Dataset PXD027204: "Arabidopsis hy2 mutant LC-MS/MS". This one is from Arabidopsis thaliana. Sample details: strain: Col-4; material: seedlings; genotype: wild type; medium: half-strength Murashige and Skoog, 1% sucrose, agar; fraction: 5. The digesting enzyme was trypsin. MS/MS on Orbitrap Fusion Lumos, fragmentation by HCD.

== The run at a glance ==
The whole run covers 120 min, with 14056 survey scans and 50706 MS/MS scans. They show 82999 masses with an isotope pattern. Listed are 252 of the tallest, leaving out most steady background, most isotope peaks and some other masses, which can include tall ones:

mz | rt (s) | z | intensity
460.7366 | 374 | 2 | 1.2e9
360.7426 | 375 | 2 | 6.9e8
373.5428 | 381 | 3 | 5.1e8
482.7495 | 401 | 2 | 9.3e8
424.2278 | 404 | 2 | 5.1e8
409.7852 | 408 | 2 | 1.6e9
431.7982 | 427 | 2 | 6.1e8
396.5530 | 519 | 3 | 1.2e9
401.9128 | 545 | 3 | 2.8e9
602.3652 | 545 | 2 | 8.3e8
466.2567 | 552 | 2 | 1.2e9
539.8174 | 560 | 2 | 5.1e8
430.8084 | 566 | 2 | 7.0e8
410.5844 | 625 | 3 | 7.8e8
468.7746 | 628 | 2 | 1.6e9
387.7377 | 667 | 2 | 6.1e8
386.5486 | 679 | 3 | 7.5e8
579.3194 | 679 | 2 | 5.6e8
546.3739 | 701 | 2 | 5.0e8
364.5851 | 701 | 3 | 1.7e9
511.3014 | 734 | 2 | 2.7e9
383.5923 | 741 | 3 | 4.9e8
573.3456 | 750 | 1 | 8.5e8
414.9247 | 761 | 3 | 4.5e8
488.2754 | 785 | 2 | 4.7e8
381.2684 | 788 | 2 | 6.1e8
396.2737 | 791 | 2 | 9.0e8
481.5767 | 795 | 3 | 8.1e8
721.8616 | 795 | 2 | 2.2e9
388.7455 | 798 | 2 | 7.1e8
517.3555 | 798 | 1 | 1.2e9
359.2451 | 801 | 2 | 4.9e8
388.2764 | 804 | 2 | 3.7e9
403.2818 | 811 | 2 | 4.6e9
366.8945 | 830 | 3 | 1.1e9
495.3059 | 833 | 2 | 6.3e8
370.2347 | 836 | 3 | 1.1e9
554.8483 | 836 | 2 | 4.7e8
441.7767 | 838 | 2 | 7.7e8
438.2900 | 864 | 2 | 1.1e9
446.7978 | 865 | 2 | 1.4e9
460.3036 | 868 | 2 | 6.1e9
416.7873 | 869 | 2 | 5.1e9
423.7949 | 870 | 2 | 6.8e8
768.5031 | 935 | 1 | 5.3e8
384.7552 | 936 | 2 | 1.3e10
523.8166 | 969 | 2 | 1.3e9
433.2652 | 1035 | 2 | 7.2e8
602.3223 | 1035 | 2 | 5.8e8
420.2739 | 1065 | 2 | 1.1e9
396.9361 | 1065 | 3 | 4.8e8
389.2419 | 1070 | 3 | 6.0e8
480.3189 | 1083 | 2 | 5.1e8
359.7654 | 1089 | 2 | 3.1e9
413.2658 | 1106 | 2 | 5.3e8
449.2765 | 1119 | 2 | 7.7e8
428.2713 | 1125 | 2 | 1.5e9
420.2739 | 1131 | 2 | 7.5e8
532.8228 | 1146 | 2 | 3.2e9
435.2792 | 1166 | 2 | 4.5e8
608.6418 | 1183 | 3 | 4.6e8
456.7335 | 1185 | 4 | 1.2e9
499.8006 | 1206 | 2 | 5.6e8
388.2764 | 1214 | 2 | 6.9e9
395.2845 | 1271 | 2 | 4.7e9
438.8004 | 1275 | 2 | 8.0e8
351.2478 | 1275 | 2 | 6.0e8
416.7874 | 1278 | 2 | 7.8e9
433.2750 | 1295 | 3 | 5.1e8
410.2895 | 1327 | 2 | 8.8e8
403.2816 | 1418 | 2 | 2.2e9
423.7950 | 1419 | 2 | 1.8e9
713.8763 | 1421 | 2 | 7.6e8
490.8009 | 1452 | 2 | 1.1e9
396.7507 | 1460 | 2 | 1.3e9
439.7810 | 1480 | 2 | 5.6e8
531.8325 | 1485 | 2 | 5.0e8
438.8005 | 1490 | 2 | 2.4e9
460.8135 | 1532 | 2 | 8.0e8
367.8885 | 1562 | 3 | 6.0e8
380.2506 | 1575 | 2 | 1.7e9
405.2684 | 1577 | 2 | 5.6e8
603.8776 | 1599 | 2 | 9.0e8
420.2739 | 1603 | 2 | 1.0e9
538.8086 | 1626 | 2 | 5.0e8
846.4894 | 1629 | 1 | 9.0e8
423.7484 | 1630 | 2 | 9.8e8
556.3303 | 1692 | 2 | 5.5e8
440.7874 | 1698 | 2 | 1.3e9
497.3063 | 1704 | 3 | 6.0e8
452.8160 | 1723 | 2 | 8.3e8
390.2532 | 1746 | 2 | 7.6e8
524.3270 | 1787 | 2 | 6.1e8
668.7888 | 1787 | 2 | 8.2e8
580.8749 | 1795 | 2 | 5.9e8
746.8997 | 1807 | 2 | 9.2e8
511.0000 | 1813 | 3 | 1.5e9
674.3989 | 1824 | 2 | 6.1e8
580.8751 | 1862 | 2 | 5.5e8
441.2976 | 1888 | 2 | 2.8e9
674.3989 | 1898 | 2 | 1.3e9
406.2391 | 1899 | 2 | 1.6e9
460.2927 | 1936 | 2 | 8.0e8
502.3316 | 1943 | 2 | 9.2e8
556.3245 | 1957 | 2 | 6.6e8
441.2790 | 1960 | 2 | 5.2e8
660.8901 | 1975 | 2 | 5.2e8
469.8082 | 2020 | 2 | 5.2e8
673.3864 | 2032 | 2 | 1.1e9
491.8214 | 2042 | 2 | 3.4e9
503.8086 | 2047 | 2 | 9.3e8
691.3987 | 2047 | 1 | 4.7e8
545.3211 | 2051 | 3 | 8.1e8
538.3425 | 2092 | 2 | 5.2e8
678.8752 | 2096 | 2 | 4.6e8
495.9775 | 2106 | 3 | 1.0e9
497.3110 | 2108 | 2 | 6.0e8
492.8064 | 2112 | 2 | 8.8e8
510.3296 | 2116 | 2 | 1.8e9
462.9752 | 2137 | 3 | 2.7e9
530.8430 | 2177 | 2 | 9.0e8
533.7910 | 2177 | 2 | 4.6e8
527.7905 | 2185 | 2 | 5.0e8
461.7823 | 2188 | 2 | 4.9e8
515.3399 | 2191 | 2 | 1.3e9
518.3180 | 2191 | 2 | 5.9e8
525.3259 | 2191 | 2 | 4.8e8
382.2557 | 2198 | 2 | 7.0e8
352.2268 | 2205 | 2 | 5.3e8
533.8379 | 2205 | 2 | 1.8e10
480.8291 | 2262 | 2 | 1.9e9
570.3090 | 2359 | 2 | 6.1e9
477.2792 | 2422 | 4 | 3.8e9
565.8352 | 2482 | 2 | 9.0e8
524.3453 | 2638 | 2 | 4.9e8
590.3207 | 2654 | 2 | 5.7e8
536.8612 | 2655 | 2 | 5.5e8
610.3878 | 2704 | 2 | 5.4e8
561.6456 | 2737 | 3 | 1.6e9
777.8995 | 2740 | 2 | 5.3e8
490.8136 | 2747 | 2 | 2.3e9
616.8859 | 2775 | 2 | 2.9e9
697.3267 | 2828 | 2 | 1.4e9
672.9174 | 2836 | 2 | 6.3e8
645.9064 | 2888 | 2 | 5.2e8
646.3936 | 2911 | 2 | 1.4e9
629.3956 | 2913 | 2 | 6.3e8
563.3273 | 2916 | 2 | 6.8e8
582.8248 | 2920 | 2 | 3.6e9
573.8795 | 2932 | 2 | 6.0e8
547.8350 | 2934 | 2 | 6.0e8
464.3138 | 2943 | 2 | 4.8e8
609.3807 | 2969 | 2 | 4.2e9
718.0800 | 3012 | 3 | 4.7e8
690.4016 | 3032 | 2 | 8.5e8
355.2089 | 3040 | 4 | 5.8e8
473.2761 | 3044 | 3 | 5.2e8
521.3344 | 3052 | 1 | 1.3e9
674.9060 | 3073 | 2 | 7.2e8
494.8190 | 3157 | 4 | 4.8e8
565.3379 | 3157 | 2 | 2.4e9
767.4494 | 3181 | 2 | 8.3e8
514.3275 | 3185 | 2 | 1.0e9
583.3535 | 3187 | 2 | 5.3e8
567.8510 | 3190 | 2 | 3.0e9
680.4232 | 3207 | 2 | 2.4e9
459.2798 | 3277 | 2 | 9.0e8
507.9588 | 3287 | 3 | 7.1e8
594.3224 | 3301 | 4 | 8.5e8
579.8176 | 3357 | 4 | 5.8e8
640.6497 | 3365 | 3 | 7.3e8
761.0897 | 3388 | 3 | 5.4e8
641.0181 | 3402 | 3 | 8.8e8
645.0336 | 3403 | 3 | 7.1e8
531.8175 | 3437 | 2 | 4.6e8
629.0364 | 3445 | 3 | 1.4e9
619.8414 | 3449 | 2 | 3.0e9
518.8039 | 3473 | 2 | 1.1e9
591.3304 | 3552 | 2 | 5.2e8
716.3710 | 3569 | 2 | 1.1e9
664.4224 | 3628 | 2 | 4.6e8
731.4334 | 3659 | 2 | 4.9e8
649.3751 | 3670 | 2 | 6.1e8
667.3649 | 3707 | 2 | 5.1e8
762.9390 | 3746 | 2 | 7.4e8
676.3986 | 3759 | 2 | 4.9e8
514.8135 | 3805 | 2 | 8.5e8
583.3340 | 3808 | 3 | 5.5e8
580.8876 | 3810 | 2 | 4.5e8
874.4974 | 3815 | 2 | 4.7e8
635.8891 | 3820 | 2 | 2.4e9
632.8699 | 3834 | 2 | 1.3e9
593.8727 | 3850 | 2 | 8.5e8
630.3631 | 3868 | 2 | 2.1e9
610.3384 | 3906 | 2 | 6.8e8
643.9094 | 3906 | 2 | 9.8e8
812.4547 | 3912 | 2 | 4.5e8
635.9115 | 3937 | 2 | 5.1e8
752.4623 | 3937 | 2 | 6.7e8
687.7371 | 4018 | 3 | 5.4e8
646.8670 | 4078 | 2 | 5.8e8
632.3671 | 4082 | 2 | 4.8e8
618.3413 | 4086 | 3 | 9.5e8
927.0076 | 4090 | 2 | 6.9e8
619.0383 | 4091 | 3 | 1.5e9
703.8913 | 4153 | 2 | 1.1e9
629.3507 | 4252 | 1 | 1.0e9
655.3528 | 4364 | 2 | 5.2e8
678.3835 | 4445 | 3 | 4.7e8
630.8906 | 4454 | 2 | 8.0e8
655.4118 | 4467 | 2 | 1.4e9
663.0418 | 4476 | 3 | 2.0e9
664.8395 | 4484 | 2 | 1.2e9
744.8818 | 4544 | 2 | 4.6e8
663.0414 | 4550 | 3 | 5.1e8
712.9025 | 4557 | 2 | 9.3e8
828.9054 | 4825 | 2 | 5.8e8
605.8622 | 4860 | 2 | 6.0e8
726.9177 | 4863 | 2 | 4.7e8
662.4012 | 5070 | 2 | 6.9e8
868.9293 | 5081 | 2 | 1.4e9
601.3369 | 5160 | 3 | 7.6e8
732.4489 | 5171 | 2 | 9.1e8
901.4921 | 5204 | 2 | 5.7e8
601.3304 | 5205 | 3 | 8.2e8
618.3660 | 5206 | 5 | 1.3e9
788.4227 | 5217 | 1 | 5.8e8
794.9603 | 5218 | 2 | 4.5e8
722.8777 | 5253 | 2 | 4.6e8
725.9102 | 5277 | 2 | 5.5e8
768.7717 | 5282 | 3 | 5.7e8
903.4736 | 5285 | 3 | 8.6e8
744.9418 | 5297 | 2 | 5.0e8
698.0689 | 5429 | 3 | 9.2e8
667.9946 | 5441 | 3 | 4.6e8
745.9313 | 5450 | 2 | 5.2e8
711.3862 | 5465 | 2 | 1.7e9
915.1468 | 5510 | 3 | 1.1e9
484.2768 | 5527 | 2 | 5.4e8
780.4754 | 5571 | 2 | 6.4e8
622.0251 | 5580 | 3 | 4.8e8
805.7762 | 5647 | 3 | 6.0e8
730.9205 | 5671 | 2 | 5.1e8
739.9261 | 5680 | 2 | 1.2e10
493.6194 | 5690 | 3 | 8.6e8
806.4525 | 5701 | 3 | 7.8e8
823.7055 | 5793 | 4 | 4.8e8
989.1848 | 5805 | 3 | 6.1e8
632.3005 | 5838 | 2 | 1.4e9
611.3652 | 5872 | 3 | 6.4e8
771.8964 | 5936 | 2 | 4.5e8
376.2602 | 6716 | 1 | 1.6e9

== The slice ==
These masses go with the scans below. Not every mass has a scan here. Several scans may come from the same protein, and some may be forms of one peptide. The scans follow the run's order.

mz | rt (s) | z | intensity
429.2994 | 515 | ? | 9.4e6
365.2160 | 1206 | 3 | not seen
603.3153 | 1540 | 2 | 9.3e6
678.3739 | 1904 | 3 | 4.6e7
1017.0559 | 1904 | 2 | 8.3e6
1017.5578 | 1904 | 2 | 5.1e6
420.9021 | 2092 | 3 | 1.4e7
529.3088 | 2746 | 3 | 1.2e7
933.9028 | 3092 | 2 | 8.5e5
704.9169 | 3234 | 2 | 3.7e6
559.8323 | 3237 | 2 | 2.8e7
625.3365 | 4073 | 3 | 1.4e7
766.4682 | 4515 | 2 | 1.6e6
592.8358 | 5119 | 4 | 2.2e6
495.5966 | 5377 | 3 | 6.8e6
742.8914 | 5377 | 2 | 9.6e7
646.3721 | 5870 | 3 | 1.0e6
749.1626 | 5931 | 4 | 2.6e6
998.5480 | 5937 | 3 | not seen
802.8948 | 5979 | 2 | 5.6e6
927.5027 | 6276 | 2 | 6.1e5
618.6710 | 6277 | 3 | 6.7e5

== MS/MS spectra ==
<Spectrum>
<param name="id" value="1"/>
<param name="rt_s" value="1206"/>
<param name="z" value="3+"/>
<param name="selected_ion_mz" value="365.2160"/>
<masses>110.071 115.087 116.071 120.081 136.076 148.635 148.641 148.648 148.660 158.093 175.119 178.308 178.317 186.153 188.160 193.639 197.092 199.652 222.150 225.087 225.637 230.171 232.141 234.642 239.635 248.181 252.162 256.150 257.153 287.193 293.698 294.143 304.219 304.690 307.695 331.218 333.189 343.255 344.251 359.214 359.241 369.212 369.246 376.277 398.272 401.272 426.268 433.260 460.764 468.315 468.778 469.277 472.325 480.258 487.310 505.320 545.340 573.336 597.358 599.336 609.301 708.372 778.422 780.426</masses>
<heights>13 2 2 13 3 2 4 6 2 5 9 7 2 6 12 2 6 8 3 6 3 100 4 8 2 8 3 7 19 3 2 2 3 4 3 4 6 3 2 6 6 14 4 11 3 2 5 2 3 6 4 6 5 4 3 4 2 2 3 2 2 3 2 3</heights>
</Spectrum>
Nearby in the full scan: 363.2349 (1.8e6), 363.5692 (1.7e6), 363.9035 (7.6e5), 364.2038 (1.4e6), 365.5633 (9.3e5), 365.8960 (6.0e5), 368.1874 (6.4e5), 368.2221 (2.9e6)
Fragment annotation:
175.119  y1 +R
232.141  y2 +G
333.189  y3 +T
480.258  y4 +F
609.301  y5 +E
708.372  y6 +V
193.639  b1²⁺ +(tmt)-R
307.695  b3²⁺ +VE
158.093  y1-NH3
468.315  b2-NH3
597.358  b3-NH3
359.214  precursor-H2O³⁺
120.081  imm. F
230.171  whole tag
Putative peptide: (tmt)-RVEFTGR
Reliability: fairly confident, 95%
Protein: DNA-directed RNA polymerase III subunit 1 (NRPC1, F4JXF9)

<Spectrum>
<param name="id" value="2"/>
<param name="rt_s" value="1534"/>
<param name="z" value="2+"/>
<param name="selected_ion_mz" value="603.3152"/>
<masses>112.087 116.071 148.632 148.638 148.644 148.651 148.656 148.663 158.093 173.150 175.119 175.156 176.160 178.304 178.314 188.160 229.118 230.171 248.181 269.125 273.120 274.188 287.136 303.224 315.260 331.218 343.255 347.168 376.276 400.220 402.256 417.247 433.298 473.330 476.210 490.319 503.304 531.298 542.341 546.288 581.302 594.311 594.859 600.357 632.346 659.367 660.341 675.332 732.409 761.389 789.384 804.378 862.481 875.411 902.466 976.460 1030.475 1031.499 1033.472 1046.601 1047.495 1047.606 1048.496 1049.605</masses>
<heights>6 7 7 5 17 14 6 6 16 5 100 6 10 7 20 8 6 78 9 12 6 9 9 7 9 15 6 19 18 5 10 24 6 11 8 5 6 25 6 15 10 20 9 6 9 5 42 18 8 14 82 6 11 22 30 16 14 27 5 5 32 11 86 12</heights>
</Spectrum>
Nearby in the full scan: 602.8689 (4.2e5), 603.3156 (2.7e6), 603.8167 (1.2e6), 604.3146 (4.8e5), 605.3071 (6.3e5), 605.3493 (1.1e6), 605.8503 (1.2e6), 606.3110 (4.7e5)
Fragment annotation:
175.119  y1 +R
417.247  y3 +LE
546.288  y4 +E
675.332  y5 +E
804.378  y6 +E
875.411  y7 +A
331.218  b1 +(tmt)-T
402.256  b2 +A
531.298  b3 +E
660.341  b4 +E
789.384  b5 +E
902.466  b6 +L
158.093  y1-NH3
287.136  y2-NH3
400.220  y3-NH3
303.224  a1
503.304  a3
632.346  a4
761.389  a5
594.311  precursor-H2O²⁺
112.087  imm. R-NH3
230.171  whole tag
Putative peptide: (tmt)-TAEEELER
Reliability: confident, 99%
Protein: ATPase GET3A (GET3A, Q949M9)

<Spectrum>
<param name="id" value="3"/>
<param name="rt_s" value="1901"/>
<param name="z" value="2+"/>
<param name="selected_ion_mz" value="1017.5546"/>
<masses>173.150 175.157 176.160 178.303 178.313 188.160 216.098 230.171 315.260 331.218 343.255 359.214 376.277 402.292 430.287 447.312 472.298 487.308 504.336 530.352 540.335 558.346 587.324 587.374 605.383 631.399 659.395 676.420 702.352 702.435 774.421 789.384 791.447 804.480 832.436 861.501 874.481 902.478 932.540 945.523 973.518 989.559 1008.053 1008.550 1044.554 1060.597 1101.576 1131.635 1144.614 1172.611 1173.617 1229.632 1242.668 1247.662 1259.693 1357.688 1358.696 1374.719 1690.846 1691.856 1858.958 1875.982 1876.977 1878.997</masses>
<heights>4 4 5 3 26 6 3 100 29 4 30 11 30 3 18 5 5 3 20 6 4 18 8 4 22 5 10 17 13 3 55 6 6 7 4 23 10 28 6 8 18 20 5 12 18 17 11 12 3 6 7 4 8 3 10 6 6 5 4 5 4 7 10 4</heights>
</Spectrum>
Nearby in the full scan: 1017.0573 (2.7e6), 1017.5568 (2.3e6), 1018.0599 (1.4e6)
Fragment annotation:
376.277  y1 +K(tmt)
504.336  y2 +Q
605.383  y3 +T
676.420  y4 +A
804.480  y5 +Q
861.501  y6 +G
932.540  y7 +A
989.559  y8 +G
1060.597  y9 +A
1131.635  y10 +A
1259.693  y11 +Q
1374.719  y12 +D
1690.846  y15 +SQT
343.255  b1 +(tmt)-I
430.287  b2 +S
558.346  b3 +Q
659.395  b4 +T
774.421  b5 +D
902.478  b6 +Q
973.518  b7 +A
1044.554  b8 +A
1101.576  b9 +G
1172.611  b10 +A
1229.632  b11 +G
1357.688  b12 +Q
487.308  y2-NH3
587.374  y3-H2O
1242.668  y11-NH3
540.335  b3-H2O
315.260  a1
402.292  a2
530.352  a3
631.399  a4
874.481  a6
945.523  a7
1144.614  a10
1008.053  precursor-H2O²⁺
1008.550  precursor-NH3²⁺
216.098  internal SQ
230.171  whole tag
1173.617  b10 isotope
1358.696  b12 isotope
1691.856  y15 isotope
Putative peptide: (tmt)-ISQTDQAAGAGQATQK(tmt) picked at isotope +1
Reliability: confident, 99%
Protein: Ras-related protein RABE1c (RABE1C, P28186)

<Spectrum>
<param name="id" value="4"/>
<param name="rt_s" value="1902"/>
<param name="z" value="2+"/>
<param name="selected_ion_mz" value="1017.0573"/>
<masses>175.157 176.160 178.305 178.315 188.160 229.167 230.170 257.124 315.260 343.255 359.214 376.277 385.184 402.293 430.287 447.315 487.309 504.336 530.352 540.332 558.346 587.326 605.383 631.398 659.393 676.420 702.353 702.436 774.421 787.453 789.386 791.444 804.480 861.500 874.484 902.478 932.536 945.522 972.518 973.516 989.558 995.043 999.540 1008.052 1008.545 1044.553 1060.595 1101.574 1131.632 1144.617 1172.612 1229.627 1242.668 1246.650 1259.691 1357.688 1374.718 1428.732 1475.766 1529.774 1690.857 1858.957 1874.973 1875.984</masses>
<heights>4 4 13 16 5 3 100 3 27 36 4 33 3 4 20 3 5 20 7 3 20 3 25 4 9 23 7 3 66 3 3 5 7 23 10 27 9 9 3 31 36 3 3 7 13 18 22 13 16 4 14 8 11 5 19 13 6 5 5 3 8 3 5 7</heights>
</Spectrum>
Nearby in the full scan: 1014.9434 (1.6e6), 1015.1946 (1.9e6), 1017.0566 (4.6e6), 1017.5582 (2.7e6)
Fragment annotation:
376.277  y1 +K(tmt)
504.336  y2 +Q
605.383  y3 +T
676.420  y4 +A
804.480  y5 +Q
861.500  y6 +G
932.536  y7 +A
989.558  y8 +G
1060.595  y9 +A
1131.632  y10 +A
1259.691  y11 +Q
1374.718  y12 +D
1475.766  y13 +T
1690.857  y15 +SQ
343.255  b1 +(tmt)-I
430.287  b2 +S
558.346  b3 +Q
659.393  b4 +T
774.421  b5 +D
902.478  b6 +Q
973.516  b7 +A
1044.553  b8 +A
1101.574  b9 +G
1172.612  b10 +A
1229.627  b11 +G
1357.688  b12 +Q
1428.732  b13 +A
1529.774  b14 +T
487.309  y2-NH3
787.453  y5-NH3
1242.668  y11-NH3
540.332  b3-H2O
315.260  a1
402.293  a2
530.352  a3
631.398  a4
874.484  a6
945.522  a7
1144.617  a10
1008.052  precursor-H2O²⁺
1008.545  precursor-NH3²⁺
257.124  internal AGQ
230.170  whole tag
Putative peptide: (tmt)-ISQTDQAAGAGQATQK(tmt)
Reliability: confident, 99%
Protein: Ras-related protein RABE1c (RABE1C, P28186)

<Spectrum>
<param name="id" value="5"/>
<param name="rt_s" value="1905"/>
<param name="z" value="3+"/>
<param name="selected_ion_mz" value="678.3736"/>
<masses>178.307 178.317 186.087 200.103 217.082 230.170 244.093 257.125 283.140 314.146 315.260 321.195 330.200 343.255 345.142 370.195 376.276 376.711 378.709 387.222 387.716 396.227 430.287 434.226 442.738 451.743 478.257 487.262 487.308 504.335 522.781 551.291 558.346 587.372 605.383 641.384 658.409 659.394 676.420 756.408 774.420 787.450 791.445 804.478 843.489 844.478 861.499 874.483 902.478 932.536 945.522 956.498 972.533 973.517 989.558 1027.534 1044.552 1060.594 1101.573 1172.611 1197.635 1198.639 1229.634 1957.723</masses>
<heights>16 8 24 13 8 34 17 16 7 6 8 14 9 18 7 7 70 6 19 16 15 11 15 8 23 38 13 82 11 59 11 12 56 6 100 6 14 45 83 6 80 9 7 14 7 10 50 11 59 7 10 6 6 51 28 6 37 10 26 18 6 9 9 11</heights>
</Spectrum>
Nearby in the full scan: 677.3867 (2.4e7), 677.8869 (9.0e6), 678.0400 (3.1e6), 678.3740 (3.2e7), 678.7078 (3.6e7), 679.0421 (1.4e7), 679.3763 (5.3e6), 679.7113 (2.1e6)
Same neutral mass as scan 4, in a different charge state and at about the same time. The peaks in common include scan 4's y2, y3, y4, y5, y6, y7, y8 and y9.
Fragment annotation:
376.276  y1 +K(tmt)
504.335  y2 +Q
605.383  y3 +T
676.420  y4 +A
804.478  y5 +Q
861.499  y6 +G
932.536  y7 +A
989.558  y8 +G
1060.594  y9 +A
343.255  b1 +(tmt)-I
430.287  b2 +S
558.346  b3 +Q
659.394  b4 +T
774.420  b5 +D
902.478  b6 +Q
973.517  b7 +A
1044.552  b8 +A
1101.573  b9 +G
1172.611  b10 +A
1229.634  b11 +G
487.308  y2-NH3
587.372  y3-H2O
658.409  y4-H2O
330.200  y4-NH3²⁺
787.450  y5-NH3
843.489  y6-H2O
844.478  y6-NH3
972.533  y8-NH3
641.384  b4-H2O
756.408  b5-H2O
956.498  b7-NH3
1027.534  b8-NH3
315.260  a1
874.483  a6
945.522  a7
186.087  internal GQ
200.103  internal QA
217.082  internal TD
244.093  internal DQ
257.125  internal AGQ
314.146  internal GAGQ
345.142  internal QTD
230.170  whole tag
Putative peptide: (tmt)-ISQTDQAAGAGQATQK(tmt)
Reliability: confident, 99%
Protein: Ras-related protein RABE1c (RABE1C, P28186)

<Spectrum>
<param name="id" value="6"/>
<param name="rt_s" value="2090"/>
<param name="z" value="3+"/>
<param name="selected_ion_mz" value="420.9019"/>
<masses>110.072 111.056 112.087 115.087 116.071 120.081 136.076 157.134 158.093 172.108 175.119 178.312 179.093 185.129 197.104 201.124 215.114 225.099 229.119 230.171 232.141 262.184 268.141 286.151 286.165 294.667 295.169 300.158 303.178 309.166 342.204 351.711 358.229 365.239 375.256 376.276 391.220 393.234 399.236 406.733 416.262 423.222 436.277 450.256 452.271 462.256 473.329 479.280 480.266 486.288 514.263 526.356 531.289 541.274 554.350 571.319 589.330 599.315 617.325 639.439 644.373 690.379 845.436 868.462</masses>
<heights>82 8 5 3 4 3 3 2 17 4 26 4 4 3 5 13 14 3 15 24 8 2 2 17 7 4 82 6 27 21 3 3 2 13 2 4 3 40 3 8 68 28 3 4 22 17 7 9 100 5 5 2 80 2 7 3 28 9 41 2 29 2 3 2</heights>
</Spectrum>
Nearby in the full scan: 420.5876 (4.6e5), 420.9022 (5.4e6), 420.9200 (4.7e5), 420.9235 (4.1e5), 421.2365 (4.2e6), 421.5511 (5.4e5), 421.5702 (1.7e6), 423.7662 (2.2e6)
Fragment annotation: nothing assigned
Putative peptide: none found

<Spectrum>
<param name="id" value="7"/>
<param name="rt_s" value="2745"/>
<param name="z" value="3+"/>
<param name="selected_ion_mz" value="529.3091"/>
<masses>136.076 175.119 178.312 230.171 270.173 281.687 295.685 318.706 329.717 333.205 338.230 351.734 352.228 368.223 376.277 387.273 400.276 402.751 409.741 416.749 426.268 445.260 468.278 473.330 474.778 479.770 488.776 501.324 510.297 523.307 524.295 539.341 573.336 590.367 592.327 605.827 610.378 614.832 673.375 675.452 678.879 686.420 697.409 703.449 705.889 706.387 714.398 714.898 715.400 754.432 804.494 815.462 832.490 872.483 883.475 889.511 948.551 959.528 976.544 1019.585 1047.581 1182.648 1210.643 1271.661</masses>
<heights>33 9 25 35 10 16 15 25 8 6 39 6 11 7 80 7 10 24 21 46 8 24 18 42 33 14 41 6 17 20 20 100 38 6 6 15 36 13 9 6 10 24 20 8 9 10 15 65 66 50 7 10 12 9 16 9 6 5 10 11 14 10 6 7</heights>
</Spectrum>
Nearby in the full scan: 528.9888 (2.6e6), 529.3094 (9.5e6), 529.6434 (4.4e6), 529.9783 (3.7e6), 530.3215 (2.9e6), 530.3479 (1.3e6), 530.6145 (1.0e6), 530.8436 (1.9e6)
Fragment annotation:
376.277  y1 +K(tmt)
539.341  y2 +Y
270.173  y2²⁺
610.378  y3 +A
697.409  y4 +S
754.432  y5 +G
883.475  y6 +E
590.367  b3 +(tmt)-RGF
295.685  b3²⁺
703.449  b4 +I
352.228  b4²⁺
832.490  b5 +E
416.749  b5²⁺
889.511  b6 +G
445.260  b6²⁺
976.544  b7 +S
488.776  b7²⁺
1047.581  b8 +A
524.295  b8²⁺
1210.643  b9 +Y
605.827  b9²⁺
1182.648  y9-H2O
426.268  b2-NH3
573.336  b3-NH3
686.420  b4-NH3
815.462  b5-NH3
872.483  b6-NH3
479.770  b7-H2O²⁺
675.452  a4
804.494  a5
948.551  a7
1019.585  a8
523.307  precursor-H2O³⁺
136.076  imm. Y
230.171  whole tag
Putative peptide: (tmt)-RGFIEGSAYK(tmt)
Reliability: confident, 99%
Protein: Temperature-induced lipocalin-1 (TIL, Q9FGT8)

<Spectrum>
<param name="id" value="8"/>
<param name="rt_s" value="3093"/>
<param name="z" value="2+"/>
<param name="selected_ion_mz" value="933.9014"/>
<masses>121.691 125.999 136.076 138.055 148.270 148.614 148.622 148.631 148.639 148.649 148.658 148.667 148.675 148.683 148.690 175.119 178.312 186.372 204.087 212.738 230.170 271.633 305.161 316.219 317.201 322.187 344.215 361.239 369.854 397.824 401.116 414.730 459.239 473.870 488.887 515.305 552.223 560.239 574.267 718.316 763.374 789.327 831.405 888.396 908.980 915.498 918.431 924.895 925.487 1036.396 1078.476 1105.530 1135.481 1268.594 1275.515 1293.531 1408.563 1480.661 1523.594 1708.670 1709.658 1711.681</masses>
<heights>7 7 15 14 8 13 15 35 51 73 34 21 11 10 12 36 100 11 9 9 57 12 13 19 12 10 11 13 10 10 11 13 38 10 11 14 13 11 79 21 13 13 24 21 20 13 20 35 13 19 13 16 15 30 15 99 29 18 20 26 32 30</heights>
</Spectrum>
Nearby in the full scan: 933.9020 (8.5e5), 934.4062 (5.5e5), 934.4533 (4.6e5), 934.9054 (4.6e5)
Fragment annotation:
175.119  y1 +R
322.187  y2 +F
789.327  y6
1036.396  y8 +SC(cam)
1293.531  y11 +GSL
1408.563  y12 +D
1523.594  y13 +D
344.215  b1 +(tmt)-N
459.239  b2 +D
574.267  b3 +D
718.316  b5 +GS
831.405  b6 +L
918.431  b7 +S
1078.476  b8 +C(cam)
1135.481  b9 +G
305.161  y2-NH3
552.223  y4-NH3
1275.515  y11-H2O
316.219  a1
924.895  precursor-H2O²⁺
136.076  imm. Y
230.170  whole tag
Putative peptide: (tmt)-NDDGSLSC(cam)GYC(cam)SFR
Reliability: confident, 99%
Protein: Probable protein phosphatase 2C 76 (At5g53140, Q94AT1)

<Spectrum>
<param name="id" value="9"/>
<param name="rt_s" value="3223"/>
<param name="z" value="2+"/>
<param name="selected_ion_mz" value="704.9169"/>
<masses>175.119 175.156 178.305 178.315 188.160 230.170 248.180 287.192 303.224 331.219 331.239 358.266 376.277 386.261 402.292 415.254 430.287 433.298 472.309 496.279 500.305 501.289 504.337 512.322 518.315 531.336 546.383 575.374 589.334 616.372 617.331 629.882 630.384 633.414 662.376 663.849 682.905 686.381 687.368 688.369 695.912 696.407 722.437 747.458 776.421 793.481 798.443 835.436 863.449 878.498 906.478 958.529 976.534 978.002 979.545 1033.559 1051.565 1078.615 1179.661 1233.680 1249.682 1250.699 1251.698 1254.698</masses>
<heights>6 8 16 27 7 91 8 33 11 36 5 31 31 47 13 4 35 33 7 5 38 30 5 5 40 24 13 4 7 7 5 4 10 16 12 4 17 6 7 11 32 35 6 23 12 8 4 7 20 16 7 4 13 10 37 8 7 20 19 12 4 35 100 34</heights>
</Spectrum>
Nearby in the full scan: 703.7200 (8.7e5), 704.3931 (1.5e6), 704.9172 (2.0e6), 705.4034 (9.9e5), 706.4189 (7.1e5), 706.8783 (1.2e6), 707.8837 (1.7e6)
Fragment annotation:
376.277  y1 +K(tmt)
433.298  y2 +G
546.383  y3 +L
633.414  y4 +S
747.458  y5 +N
878.498  y6 +M
979.545  y7 +T
1078.615  y8 +V
331.219  b1 +(tmt)-T
430.287  b2 +V
531.336  b3 +T
662.376  b4 +M
776.421  b5 +N
863.449  b6 +S
976.534  b7 +L
1033.559  b8 +G
358.266  y1-H2O
958.529  b7-H2O
303.224  a1
402.292  a2
695.912  precursor-H2O²⁺
696.407  precursor-NH3²⁺
230.170  whole tag
Putative peptide: (tmt)-TVTMNSLGK(tmt)
Reliability: confident, 99%
Protein: DIS3-like exonuclease 2 (AT9943_LOCUS5762, A0A7G2E6X0)

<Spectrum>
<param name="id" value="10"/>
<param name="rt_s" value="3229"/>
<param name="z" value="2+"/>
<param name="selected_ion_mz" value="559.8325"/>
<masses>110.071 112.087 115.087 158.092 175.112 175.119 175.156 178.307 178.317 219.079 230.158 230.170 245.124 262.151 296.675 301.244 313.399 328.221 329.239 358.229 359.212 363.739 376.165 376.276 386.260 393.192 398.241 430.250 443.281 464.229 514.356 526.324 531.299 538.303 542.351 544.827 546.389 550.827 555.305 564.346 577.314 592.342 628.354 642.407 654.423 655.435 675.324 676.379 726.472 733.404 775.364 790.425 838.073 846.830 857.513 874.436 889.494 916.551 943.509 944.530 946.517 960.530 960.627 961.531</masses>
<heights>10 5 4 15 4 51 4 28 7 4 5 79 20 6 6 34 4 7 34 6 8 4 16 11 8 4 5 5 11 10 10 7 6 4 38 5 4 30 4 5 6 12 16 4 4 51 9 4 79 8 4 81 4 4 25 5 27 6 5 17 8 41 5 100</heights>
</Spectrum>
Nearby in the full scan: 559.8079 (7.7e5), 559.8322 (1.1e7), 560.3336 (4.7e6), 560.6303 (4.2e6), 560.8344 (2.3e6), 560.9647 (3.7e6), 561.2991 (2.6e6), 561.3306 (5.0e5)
Fragment annotation:
175.119  y1 +R
262.151  y2 +S
393.192  y3 +M
464.229  y4 +A
577.314  y5 +L
676.379  y6 +V
733.404  y7 +G
790.425  y8 +G
329.239  b1 +(tmt)-V
386.260  b2 +G
443.281  b3 +G
542.351  b4 +V
655.435  b5 +L
726.472  b6 +A
857.513  b7 +M
158.092  y1-NH3
245.124  y2-NH3
376.165  y3-NH3
301.244  a1
514.356  a4
550.827  precursor-H2O²⁺
219.079  internal MS
112.087  imm. R-NH3
230.170  whole tag
Putative peptide: (tmt)-VGGVLAMSR
Reliability: confident, 99%
Protein: Probable protein phosphatase 2C 76 (At5g53140, Q94AT1)

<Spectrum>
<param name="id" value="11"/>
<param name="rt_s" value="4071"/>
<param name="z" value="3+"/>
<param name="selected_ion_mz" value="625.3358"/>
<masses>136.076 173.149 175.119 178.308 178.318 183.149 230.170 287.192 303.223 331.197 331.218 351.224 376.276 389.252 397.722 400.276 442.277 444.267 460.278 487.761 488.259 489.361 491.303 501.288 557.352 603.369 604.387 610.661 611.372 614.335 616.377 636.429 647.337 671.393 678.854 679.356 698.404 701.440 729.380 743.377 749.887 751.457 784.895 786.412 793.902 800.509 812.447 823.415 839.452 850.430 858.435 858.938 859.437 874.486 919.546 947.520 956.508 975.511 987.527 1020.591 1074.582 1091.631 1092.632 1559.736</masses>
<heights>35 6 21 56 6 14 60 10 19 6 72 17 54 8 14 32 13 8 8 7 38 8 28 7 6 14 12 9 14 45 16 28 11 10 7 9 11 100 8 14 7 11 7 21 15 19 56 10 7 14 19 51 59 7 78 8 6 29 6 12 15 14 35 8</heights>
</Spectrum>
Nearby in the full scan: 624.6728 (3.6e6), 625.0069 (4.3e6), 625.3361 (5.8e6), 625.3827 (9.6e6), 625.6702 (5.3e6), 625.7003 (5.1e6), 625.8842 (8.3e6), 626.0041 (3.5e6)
Fragment annotation:
175.119  y1 +R
389.252  y3 +TL
647.337  y5 +EE
614.335  b6²⁺
678.854  b7²⁺ +E
743.377  b8²⁺ +E
793.902  b9²⁺ +T
784.895  b9-H2O²⁺
230.170  whole tag
679.356  b7²⁺ isotope
Putative peptide: (tmt)-FAFC(cam)K(tmt)DEETLR
Reliability: fairly confident, 90%
Protein: DIS3-like exonuclease 2 (AT9943_LOCUS5762, A0A7G2E6X0)
Probable second peptide in the scan: (tmt)-AVPNSNYVVPIDK(tmt), 3+, precursor 625.37. Ions: y1 376.276, b2 400.276, y2 491.303, y3 604.387, b4 611.372, b5 698.404, y4 701.440, y5 800.509, b6 812.447, b7 975.511, b8 1074.582

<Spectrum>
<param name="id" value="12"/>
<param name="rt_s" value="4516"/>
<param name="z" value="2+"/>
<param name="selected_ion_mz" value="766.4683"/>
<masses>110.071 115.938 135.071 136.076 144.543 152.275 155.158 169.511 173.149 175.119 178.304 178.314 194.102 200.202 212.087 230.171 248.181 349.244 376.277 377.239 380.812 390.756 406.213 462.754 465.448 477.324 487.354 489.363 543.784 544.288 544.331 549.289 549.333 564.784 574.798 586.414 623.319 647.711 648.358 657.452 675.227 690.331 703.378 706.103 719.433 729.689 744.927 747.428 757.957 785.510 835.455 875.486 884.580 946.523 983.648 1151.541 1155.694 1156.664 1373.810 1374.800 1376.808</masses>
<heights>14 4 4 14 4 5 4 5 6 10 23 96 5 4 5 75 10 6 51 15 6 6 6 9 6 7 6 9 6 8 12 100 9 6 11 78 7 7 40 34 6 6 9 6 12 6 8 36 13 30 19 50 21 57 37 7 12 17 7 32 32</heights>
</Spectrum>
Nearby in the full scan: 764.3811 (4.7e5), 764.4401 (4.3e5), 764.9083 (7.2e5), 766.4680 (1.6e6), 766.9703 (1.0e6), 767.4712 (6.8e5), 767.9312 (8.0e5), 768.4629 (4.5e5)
Fragment annotation:
376.277  y1 +K(tmt)
489.363  y2 +L
586.414  y3 +P
657.452  y4 +A
785.510  y5 +Q
884.580  y6 +V
983.648  y7 +V
1155.694  y9 +GD
377.239  b1 +(tmt)-F
549.289  b3 +GD
648.358  b4 +V
747.428  b5 +V
875.486  b6 +Q
946.523  b7 +A
1156.664  b9 +PL
349.244  a1
719.433  a5
757.957  precursor-NH3²⁺
230.171  whole tag
Putative peptide: (tmt)-FGDVVQAPLK(tmt)
Reliability: confident, 99%
Protein: Uncharacterized protein (At2g45520, A0A178VWY9)

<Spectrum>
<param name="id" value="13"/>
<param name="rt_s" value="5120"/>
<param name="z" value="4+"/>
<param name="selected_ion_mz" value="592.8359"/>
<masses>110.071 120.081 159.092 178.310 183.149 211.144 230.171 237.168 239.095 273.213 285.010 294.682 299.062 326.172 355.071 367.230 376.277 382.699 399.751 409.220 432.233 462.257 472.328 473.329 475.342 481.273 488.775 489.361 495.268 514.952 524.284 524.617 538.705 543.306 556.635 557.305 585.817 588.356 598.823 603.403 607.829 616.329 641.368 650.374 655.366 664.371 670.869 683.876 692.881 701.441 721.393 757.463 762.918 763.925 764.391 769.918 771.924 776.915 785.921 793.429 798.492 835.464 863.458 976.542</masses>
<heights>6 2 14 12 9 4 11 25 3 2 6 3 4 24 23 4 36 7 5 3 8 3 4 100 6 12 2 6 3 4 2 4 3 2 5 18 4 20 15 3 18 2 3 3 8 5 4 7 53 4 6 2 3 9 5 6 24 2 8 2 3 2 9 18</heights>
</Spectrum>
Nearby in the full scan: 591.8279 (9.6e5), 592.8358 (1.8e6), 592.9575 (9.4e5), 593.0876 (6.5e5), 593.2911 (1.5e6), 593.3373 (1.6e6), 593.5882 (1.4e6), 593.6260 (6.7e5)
Fragment annotation:
376.277  y1 +K(tmt)
473.329  y2 +P
237.168  y2²⁺
588.356  y3 +D
294.682  y3²⁺
701.441  y4 +L
798.492  y5 +P
399.751  y5²⁺
367.230  b1 +(tmt)-H
481.273  b2 +N
764.391  b5 +PGE
382.699  b5²⁺
863.458  b6 +V
432.233  b6²⁺
976.542  b7 +I
488.775  b7²⁺
557.305  b8²⁺ +H
607.829  b9²⁺ +T
664.371  b10²⁺ +L
692.881  b11²⁺ +G
462.257  b11³⁺
785.921  b12²⁺ +W
524.284  b12³⁺
556.635  b13³⁺ +P
598.823  b9-H2O²⁺
655.366  b10-H2O²⁺
683.876  b11-H2O²⁺
776.915  b12-H2O²⁺
835.464  a6
183.149  internal PL-CO
211.144  internal PL
326.172  internal PLD
409.220  internal HTLG
110.071  imm. H
159.092  imm. W
230.171  whole tag
524.617  b12³⁺ isotope
Putative peptide: (tmt)-HNPGEVIHTLGWPLDPK(tmt)
Reliability: confident, 99%
Protein: Electron transfer flavoprotein-ubiquinone oxidoreductase, mitochondrial (ETFQO, O22854)

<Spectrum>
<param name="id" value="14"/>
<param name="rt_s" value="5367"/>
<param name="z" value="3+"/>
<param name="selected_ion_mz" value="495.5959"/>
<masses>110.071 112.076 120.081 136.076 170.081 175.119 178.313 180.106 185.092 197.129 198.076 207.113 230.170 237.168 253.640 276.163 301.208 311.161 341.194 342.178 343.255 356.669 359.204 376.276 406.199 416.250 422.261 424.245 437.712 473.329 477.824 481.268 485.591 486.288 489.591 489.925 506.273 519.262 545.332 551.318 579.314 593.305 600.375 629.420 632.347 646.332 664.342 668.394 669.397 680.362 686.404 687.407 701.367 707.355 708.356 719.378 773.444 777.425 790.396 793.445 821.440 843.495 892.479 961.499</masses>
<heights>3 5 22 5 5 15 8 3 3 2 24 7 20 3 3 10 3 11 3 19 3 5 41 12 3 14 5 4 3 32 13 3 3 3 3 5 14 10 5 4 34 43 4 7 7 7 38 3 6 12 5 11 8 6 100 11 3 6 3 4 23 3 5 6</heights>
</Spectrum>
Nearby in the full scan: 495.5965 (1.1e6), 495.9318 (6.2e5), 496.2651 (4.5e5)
Fragment annotation:
175.119  y1 +R
359.204  y3 +PS
180.106  y3²⁺
506.273  y4 +F
253.640  y4²⁺
593.305  y5 +S
664.342  y6 +A
777.425  y7 +I
416.250  b1 +(tmt)-W
579.314  b2 +Y
708.356  b3 +E
821.440  b4 +I
892.479  b5 +A
341.194  y3-H2O
342.178  y3-NH3
646.332  y6-H2O
961.499  b6-H2O
551.318  a2
680.362  a3
793.445  a4
489.591  precursor-H2O³⁺
489.925  precursor-NH3³⁺
185.092  internal PS
406.199  internal YEI
120.081  imm. F
136.076  imm. Y
230.170  whole tag
Putative peptide: (tmt)-WYEIASFPSR
Reliability: confident, 99%
Protein: Temperature-induced lipocalin-1 (TIL, Q9FGT8)

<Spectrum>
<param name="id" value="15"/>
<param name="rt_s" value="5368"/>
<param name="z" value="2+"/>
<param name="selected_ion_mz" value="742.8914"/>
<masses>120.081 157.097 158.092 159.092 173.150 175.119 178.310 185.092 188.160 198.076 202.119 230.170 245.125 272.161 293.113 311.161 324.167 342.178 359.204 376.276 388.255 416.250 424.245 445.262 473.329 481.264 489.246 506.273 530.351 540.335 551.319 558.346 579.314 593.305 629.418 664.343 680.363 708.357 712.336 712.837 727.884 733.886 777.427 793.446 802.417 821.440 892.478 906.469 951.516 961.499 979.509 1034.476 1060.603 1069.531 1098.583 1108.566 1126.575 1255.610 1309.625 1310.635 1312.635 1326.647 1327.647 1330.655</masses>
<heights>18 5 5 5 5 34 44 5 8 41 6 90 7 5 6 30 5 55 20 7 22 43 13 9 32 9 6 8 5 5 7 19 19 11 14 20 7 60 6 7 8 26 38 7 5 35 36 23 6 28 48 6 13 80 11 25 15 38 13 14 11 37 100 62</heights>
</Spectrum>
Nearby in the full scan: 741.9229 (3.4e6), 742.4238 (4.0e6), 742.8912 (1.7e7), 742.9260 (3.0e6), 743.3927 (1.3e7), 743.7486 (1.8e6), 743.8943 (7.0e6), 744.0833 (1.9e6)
The same neutral mass as scan 14, in a different charge state and at about the same time. Recurring here: that scan's b4, b5, y1, y3, y4, y5, y6 and y7.
Fragment annotation:
175.119  y1 +R
359.204  y3 +PS
506.273  y4 +F
593.305  y5 +S
664.343  y6 +A
777.427  y7 +I
906.469  y8 +E
1069.531  y9 +Y
416.250  b1 +(tmt)-W
579.314  b2 +Y
708.357  b3 +E
821.440  b4 +I
892.478  b5 +A
979.509  b6 +S
1126.575  b7 +F
158.092  y1-NH3
245.125  y2-NH3
342.178  y3-NH3
489.246  y4-NH3
961.499  b6-H2O
1108.566  b7-H2O
388.255  a1
551.319  a2
680.363  a3
793.446  a4
951.516  a6
1098.583  a7
733.886  precursor-H2O²⁺
157.097  internal PS-CO
185.092  internal PS
272.161  internal IAS
293.113  internal YE
120.081  imm. F
159.092  imm. W
230.170  whole tag
Putative peptide: (tmt)-WYEIASFPSR
Reliability: confident, 99%
Protein: Temperature-induced lipocalin-1 (TIL, Q9FGT8)

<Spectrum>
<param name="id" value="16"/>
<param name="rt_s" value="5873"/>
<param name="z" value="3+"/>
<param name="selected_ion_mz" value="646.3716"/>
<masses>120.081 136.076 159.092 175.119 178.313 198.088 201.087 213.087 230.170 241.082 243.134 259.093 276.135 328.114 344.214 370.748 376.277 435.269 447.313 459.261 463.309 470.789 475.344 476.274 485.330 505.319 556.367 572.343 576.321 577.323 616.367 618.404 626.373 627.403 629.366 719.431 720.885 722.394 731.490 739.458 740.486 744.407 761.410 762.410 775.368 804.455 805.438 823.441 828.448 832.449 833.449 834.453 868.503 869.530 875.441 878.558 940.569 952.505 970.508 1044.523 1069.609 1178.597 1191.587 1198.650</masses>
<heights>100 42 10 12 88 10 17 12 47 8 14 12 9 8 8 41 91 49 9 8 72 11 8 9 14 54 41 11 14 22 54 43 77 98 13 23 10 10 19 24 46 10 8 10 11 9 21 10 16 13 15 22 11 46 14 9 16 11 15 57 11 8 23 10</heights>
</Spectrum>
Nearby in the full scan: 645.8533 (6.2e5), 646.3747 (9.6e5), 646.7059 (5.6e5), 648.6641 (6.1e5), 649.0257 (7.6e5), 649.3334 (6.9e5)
Fragment annotation:
376.277  y1 +K(tmt)
463.309  y2 +S
626.373  y3 +Y
739.458  y4 +L
868.503  y5 +E
762.410  y12²⁺
485.330  b3 +(tmt)-ALA
556.367  b4 +A
627.403  b5 +A
740.486  b6 +L
869.530  b7 +E
940.569  b8 +A
1069.609  b9 +E
1198.650  b10 +E
136.076  imm. Y
230.170  whole tag
Putative peptide: (tmt)-ALAAALEAEELYSK(tmt)
Reliability: confident, 99%
Protein: DIS3-like exonuclease 2 (AT9943_LOCUS5762, A0A7G2E6X0)

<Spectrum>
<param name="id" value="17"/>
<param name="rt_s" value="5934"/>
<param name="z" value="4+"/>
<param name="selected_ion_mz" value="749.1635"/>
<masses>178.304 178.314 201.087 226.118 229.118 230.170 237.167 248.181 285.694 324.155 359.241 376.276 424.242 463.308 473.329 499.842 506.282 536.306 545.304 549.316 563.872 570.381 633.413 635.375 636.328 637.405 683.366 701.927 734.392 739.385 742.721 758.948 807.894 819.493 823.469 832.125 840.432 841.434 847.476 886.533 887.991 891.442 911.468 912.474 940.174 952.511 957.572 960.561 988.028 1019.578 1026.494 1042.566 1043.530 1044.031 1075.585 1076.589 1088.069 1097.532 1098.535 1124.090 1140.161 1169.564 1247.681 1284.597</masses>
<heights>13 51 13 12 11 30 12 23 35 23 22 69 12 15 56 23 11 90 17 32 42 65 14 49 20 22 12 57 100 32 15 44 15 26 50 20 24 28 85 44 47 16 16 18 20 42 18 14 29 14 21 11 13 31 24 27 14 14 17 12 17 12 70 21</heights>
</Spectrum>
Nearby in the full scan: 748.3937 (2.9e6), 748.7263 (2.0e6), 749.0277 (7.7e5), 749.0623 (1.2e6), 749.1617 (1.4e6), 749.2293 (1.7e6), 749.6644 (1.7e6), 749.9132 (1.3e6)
Fragment annotation:
376.276  y1 +K(tmt)
536.306  y2 +C(cam)
635.375  y3 +V
819.493  y5 +AL
1019.578  y7 +AE
499.842  b5²⁺
563.872  b6²⁺ +Q
637.405  b7²⁺ +F
701.927  b8²⁺ +E
758.948  b9²⁺ +N
823.469  b10²⁺ +E
887.991  b11²⁺ +E
952.511  b12²⁺ +E
988.028  b13²⁺ +A
1088.069  b15²⁺ +AE
230.170  whole tag
Putative peptide: (tmt)-K(tmt)QALVQFENEEEAAEALVC(cam)K(tmt)
Reliability: confident, 99%
Protein: Polypyrimidine tract-binding protein homolog 3 (At1g43190, Q6ICX4)
Probable second peptide in the scan: (tmt)-EFLDLIDAADATGHADIAR, 3+, precursor 748.39. Ions: y3 359.241, b2 506.282, y5 545.304, b4 734.392, y7 739.385, y8 840.432, b5 847.476, y9 911.468, b6 960.561, y10 1026.494, b7 1075.585, y11 1097.532

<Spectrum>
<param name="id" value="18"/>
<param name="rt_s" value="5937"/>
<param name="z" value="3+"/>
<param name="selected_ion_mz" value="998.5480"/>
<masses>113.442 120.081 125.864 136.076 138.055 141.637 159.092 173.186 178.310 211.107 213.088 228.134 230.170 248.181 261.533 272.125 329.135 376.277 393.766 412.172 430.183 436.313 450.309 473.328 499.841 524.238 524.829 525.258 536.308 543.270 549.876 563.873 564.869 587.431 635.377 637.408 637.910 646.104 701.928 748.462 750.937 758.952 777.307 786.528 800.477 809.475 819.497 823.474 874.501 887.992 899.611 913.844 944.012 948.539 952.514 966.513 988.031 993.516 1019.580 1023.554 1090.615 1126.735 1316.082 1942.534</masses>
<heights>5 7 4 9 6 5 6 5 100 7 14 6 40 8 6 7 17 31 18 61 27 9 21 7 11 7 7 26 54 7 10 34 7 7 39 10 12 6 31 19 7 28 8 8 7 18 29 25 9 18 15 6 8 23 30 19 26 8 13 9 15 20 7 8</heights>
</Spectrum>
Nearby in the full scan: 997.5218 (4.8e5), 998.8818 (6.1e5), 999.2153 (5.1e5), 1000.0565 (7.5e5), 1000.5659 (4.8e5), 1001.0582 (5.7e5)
The same neutral mass as scan 17, at another charge and at about the same time. Shared peaks include scan 17's b11²⁺, b12²⁺, b13²⁺, y1, y2, y3, y5 and y7.
Fragment annotation:
376.277  y1 +K(tmt)
536.308  y2 +C(cam)
635.377  y3 +V
748.462  y4 +L
819.497  y5 +A
948.539  y6 +E
1019.580  y7 +A
1090.615  y8 +A
587.431  b1 +(tmt)-K(tmt)
786.528  b3 +QA
393.766  b3²⁺
899.611  b4 +L
450.309  b4²⁺
499.841  b5²⁺ +V
1126.735  b6 +Q
563.873  b6²⁺
637.408  b7²⁺ +F
701.928  b8²⁺ +E
758.952  b9²⁺ +N
823.474  b10²⁺ +E
887.992  b11²⁺ +E
952.514  b12²⁺ +E
988.031  b13²⁺ +A
1023.554  b14²⁺ +A
228.134  internal VQ
272.125  internal EAA
120.081  imm. F
230.170  whole tag
637.910  b7²⁺ isotope
Putative peptide: (tmt)-K(tmt)QALVQFENEEEAAEALVC(cam)K(tmt)
Reliability: confident, 99%
Protein: Polypyrimidine tract-binding protein homolog 3 (At1g43190, Q6ICX4)

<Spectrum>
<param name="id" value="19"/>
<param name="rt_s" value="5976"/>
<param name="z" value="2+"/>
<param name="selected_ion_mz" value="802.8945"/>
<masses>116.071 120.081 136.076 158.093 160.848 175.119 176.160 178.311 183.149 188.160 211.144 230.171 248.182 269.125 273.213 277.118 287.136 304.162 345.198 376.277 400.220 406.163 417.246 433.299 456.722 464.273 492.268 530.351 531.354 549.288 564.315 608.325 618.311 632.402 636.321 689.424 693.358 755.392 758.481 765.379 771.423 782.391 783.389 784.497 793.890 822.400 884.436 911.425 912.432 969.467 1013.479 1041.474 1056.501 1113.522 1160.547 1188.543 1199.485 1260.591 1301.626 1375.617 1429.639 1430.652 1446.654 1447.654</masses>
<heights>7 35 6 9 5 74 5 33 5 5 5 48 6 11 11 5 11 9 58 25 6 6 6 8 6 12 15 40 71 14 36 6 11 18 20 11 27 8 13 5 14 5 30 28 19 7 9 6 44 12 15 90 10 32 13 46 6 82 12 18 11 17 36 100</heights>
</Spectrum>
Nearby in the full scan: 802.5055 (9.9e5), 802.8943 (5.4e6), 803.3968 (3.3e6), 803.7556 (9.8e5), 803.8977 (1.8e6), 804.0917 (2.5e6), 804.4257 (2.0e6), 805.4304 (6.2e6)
Fragment annotation:
175.119  y1 +R
304.162  y2 +E
417.246  y3 +L
564.315  y4 +F
693.358  y5 +E
822.400  y6 +E
969.467  y7 +F
1056.501  y8 +S
1113.522  y9 +G
1260.591  y10 +F
345.198  b1 +(tmt)-D
492.268  b2 +F
549.288  b3 +G
636.321  b4 +S
783.389  b5 +F
912.432  b6 +E
1041.474  b7 +E
1188.543  b8 +F
1301.626  b9 +L
158.093  y1-NH3
287.136  y2-NH3
400.220  y3-NH3
618.311  b4-H2O
765.379  b5-H2O
464.273  a2
608.325  a4
755.392  a5
884.436  a6
1013.479  a7
1160.547  a8
793.890  precursor-H2O²⁺
277.118  internal FE
406.163  internal FEE
120.081  imm. F
230.171  whole tag
Putative peptide: (tmt)-DFGSFEEFLER
Reliability: confident, 99%
Protein: Superoxide dismutase [Fe] 2, chloroplastic (FSD2, Q9LU64)

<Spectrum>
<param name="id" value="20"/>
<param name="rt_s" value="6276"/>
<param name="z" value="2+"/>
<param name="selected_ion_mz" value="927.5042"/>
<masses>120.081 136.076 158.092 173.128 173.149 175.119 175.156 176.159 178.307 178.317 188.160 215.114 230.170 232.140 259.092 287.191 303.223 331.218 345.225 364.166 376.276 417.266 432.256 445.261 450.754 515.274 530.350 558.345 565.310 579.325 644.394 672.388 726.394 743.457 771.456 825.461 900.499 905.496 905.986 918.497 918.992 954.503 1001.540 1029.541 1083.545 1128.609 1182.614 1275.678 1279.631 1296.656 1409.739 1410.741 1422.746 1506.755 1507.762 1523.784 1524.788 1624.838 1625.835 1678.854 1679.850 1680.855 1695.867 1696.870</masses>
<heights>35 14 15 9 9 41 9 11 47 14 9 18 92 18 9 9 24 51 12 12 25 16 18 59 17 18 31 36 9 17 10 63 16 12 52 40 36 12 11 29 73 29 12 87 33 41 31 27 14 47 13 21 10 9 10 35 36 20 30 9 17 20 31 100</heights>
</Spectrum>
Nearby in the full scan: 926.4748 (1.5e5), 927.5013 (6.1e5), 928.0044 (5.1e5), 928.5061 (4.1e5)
Fragment annotation:
175.119  y1 +R
232.140  y2 +G
345.225  y3 +I
432.256  y4 +S
579.325  y5 +F
726.394  y6 +F
825.461  y7 +V
954.503  y8 +E
1083.545  y9 +E
1182.614  y10 +V
1296.656  y11 +N
1409.739  y12 +L
1523.784  y13 +N
331.218  b1 +(tmt)-T
445.261  b2 +N
558.345  b3 +L
672.388  b4 +N
771.456  b5 +V
900.499  b6 +E
1029.541  b7 +E
1128.609  b8 +V
1275.678  b9 +F
1422.746  b10 +F
158.092  y1-NH3
215.114  y2-NH3
1279.631  y11-NH3
1506.755  y13-NH3
303.223  a1
417.266  a2
530.350  a3
644.394  a4
743.457  a5
1001.540  a7
918.497  precursor-H2O²⁺
918.992  precursor-NH3²⁺
259.092  internal EE
120.081  imm. F
230.170  whole tag
1410.741  y12 isotope
1507.762  y13-NH3 isotope
1524.788  y13 isotope
Putative peptide: (tmt)-TNLNVEEVFFSIGR
Reliability: confident, 99%
Protein: Ras-related protein RABE1c (RABE1C, P28186)

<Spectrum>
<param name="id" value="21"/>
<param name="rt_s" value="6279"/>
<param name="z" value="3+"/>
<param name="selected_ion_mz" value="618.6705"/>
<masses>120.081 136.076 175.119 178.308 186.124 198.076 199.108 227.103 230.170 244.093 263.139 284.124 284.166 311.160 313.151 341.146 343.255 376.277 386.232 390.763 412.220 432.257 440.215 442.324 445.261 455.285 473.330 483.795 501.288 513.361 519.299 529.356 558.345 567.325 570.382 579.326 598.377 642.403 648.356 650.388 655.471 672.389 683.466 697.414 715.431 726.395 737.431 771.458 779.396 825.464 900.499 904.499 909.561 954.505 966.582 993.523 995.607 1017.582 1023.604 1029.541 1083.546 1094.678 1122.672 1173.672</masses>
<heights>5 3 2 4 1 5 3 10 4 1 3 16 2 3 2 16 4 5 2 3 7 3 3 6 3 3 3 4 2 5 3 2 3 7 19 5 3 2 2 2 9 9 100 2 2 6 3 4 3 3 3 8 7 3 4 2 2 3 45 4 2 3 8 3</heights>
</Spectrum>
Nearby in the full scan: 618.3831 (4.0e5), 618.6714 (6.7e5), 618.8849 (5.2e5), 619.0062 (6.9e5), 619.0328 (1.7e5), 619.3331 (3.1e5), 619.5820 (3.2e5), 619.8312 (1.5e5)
Same neutral mass as scan 20, at another charge and at about the same time. Recurring here: that scan's b7, y1, y4, y5, y6, y7, y8 and y9.
Fragment annotation:
175.119  y1 +R
432.257  y4 +SIG
579.326  y5 +F
726.395  y6 +F
825.464  y7 +V
954.505  y8 +E
1083.546  y9 +E
445.261  b2 +(tmt)-TN
558.345  b3 +L
672.389  b4 +N
771.458  b5 +V
900.499  b6 +E
1029.541  b7 +E
120.081  imm. F
230.170  whole tag
Putative peptide: (tmt)-TNLNVEEVFFSIGR
Reliability: fairly confident, 90%
Protein: Ras-related protein RABE1c (RABE1C, P28186)

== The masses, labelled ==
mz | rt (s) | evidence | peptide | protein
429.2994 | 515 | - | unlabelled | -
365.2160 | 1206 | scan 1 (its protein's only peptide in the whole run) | (tmt)-RVEFTGR | NRPC1 (rests on one peptide)
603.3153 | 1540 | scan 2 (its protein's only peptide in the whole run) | (tmt)-TAEEELER | GET3A (rests on one peptide)
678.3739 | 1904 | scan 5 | (tmt)-ISQTDQAAGAGQATQK(tmt) | RABE1C
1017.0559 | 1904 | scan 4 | (tmt)-ISQTDQAAGAGQATQK(tmt) | RABE1C
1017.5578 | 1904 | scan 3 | (tmt)-ISQTDQAAGAGQATQK(tmt) picked at isotope +1 | RABE1C
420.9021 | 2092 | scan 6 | unlabelled | -
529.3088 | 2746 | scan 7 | (tmt)-RGFIEGSAYK(tmt) | TIL
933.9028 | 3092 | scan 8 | (tmt)-NDDGSLSC(cam)GYC(cam)SFR | At5g53140
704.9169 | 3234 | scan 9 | (tmt)-TVTMNSLGK(tmt) | DIS3-like exonuclease 2 (A0A7G2E6X0)
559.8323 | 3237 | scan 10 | (tmt)-VGGVLAMSR | At5g53140
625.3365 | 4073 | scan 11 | (tmt)-FAFC(cam)K(tmt)DEETLR | DIS3-like exonuclease 2 (A0A7G2E6X0)
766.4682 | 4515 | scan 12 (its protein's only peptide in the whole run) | (tmt)-FGDVVQAPLK(tmt) | Uncharacterized protein (A0A178VWY9) (rests on one peptide)
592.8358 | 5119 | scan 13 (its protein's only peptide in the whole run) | (tmt)-HNPGEVIHTLGWPLDPK(tmt) | ETFQO (rests on one peptide)
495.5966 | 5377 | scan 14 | (tmt)-WYEIASFPSR | TIL
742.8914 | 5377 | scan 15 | (tmt)-WYEIASFPSR | TIL
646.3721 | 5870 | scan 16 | (tmt)-ALAAALEAEELYSK(tmt) | DIS3-like exonuclease 2 (A0A7G2E6X0)
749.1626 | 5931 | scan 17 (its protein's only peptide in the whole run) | (tmt)-K(tmt)QALVQFENEEEAAEALVC(cam)K(tmt) | At1g43190 (rests on one peptide)
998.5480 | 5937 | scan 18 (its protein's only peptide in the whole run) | (tmt)-K(tmt)QALVQFENEEEAAEALVC(cam)K(tmt) | At1g43190 (rests on one peptide)
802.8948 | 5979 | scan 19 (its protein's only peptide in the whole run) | (tmt)-DFGSFEEFLER | FSD2 (rests on one peptide)
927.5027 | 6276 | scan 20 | (tmt)-TNLNVEEVFFSIGR | RABE1C
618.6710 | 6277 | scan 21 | (tmt)-TNLNVEEVFFSIGR | RABE1C

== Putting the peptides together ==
- Scans 3, 4, 5, 20 and 21: 2 peptides of Ras-related protein RABE1c (RABE1C, P28186). These scans cover residues 162-175 and 195-210 of its 216 residues.
- Scans 7, 14 and 15: 2 peptides of Temperature-induced lipocalin-1 (TIL, Q9FGT8). These scans cover residues 22-31 and 64-73 of its 186 residues.
- Scans 8 and 10: 2 peptides of Probable protein phosphatase 2C 76 (At5g53140, Q94AT1). These scans cover residues 95-108 and 257-265 of its 420 residues.
- Scans 9, 11 and 16: 3 peptides of DIS3-like exonuclease 2 (AT9943_LOCUS5762, A0A7G2E6X0). These scans cover residues 818-831, 1329-1337 and 1469-1479 of its 1493 residues.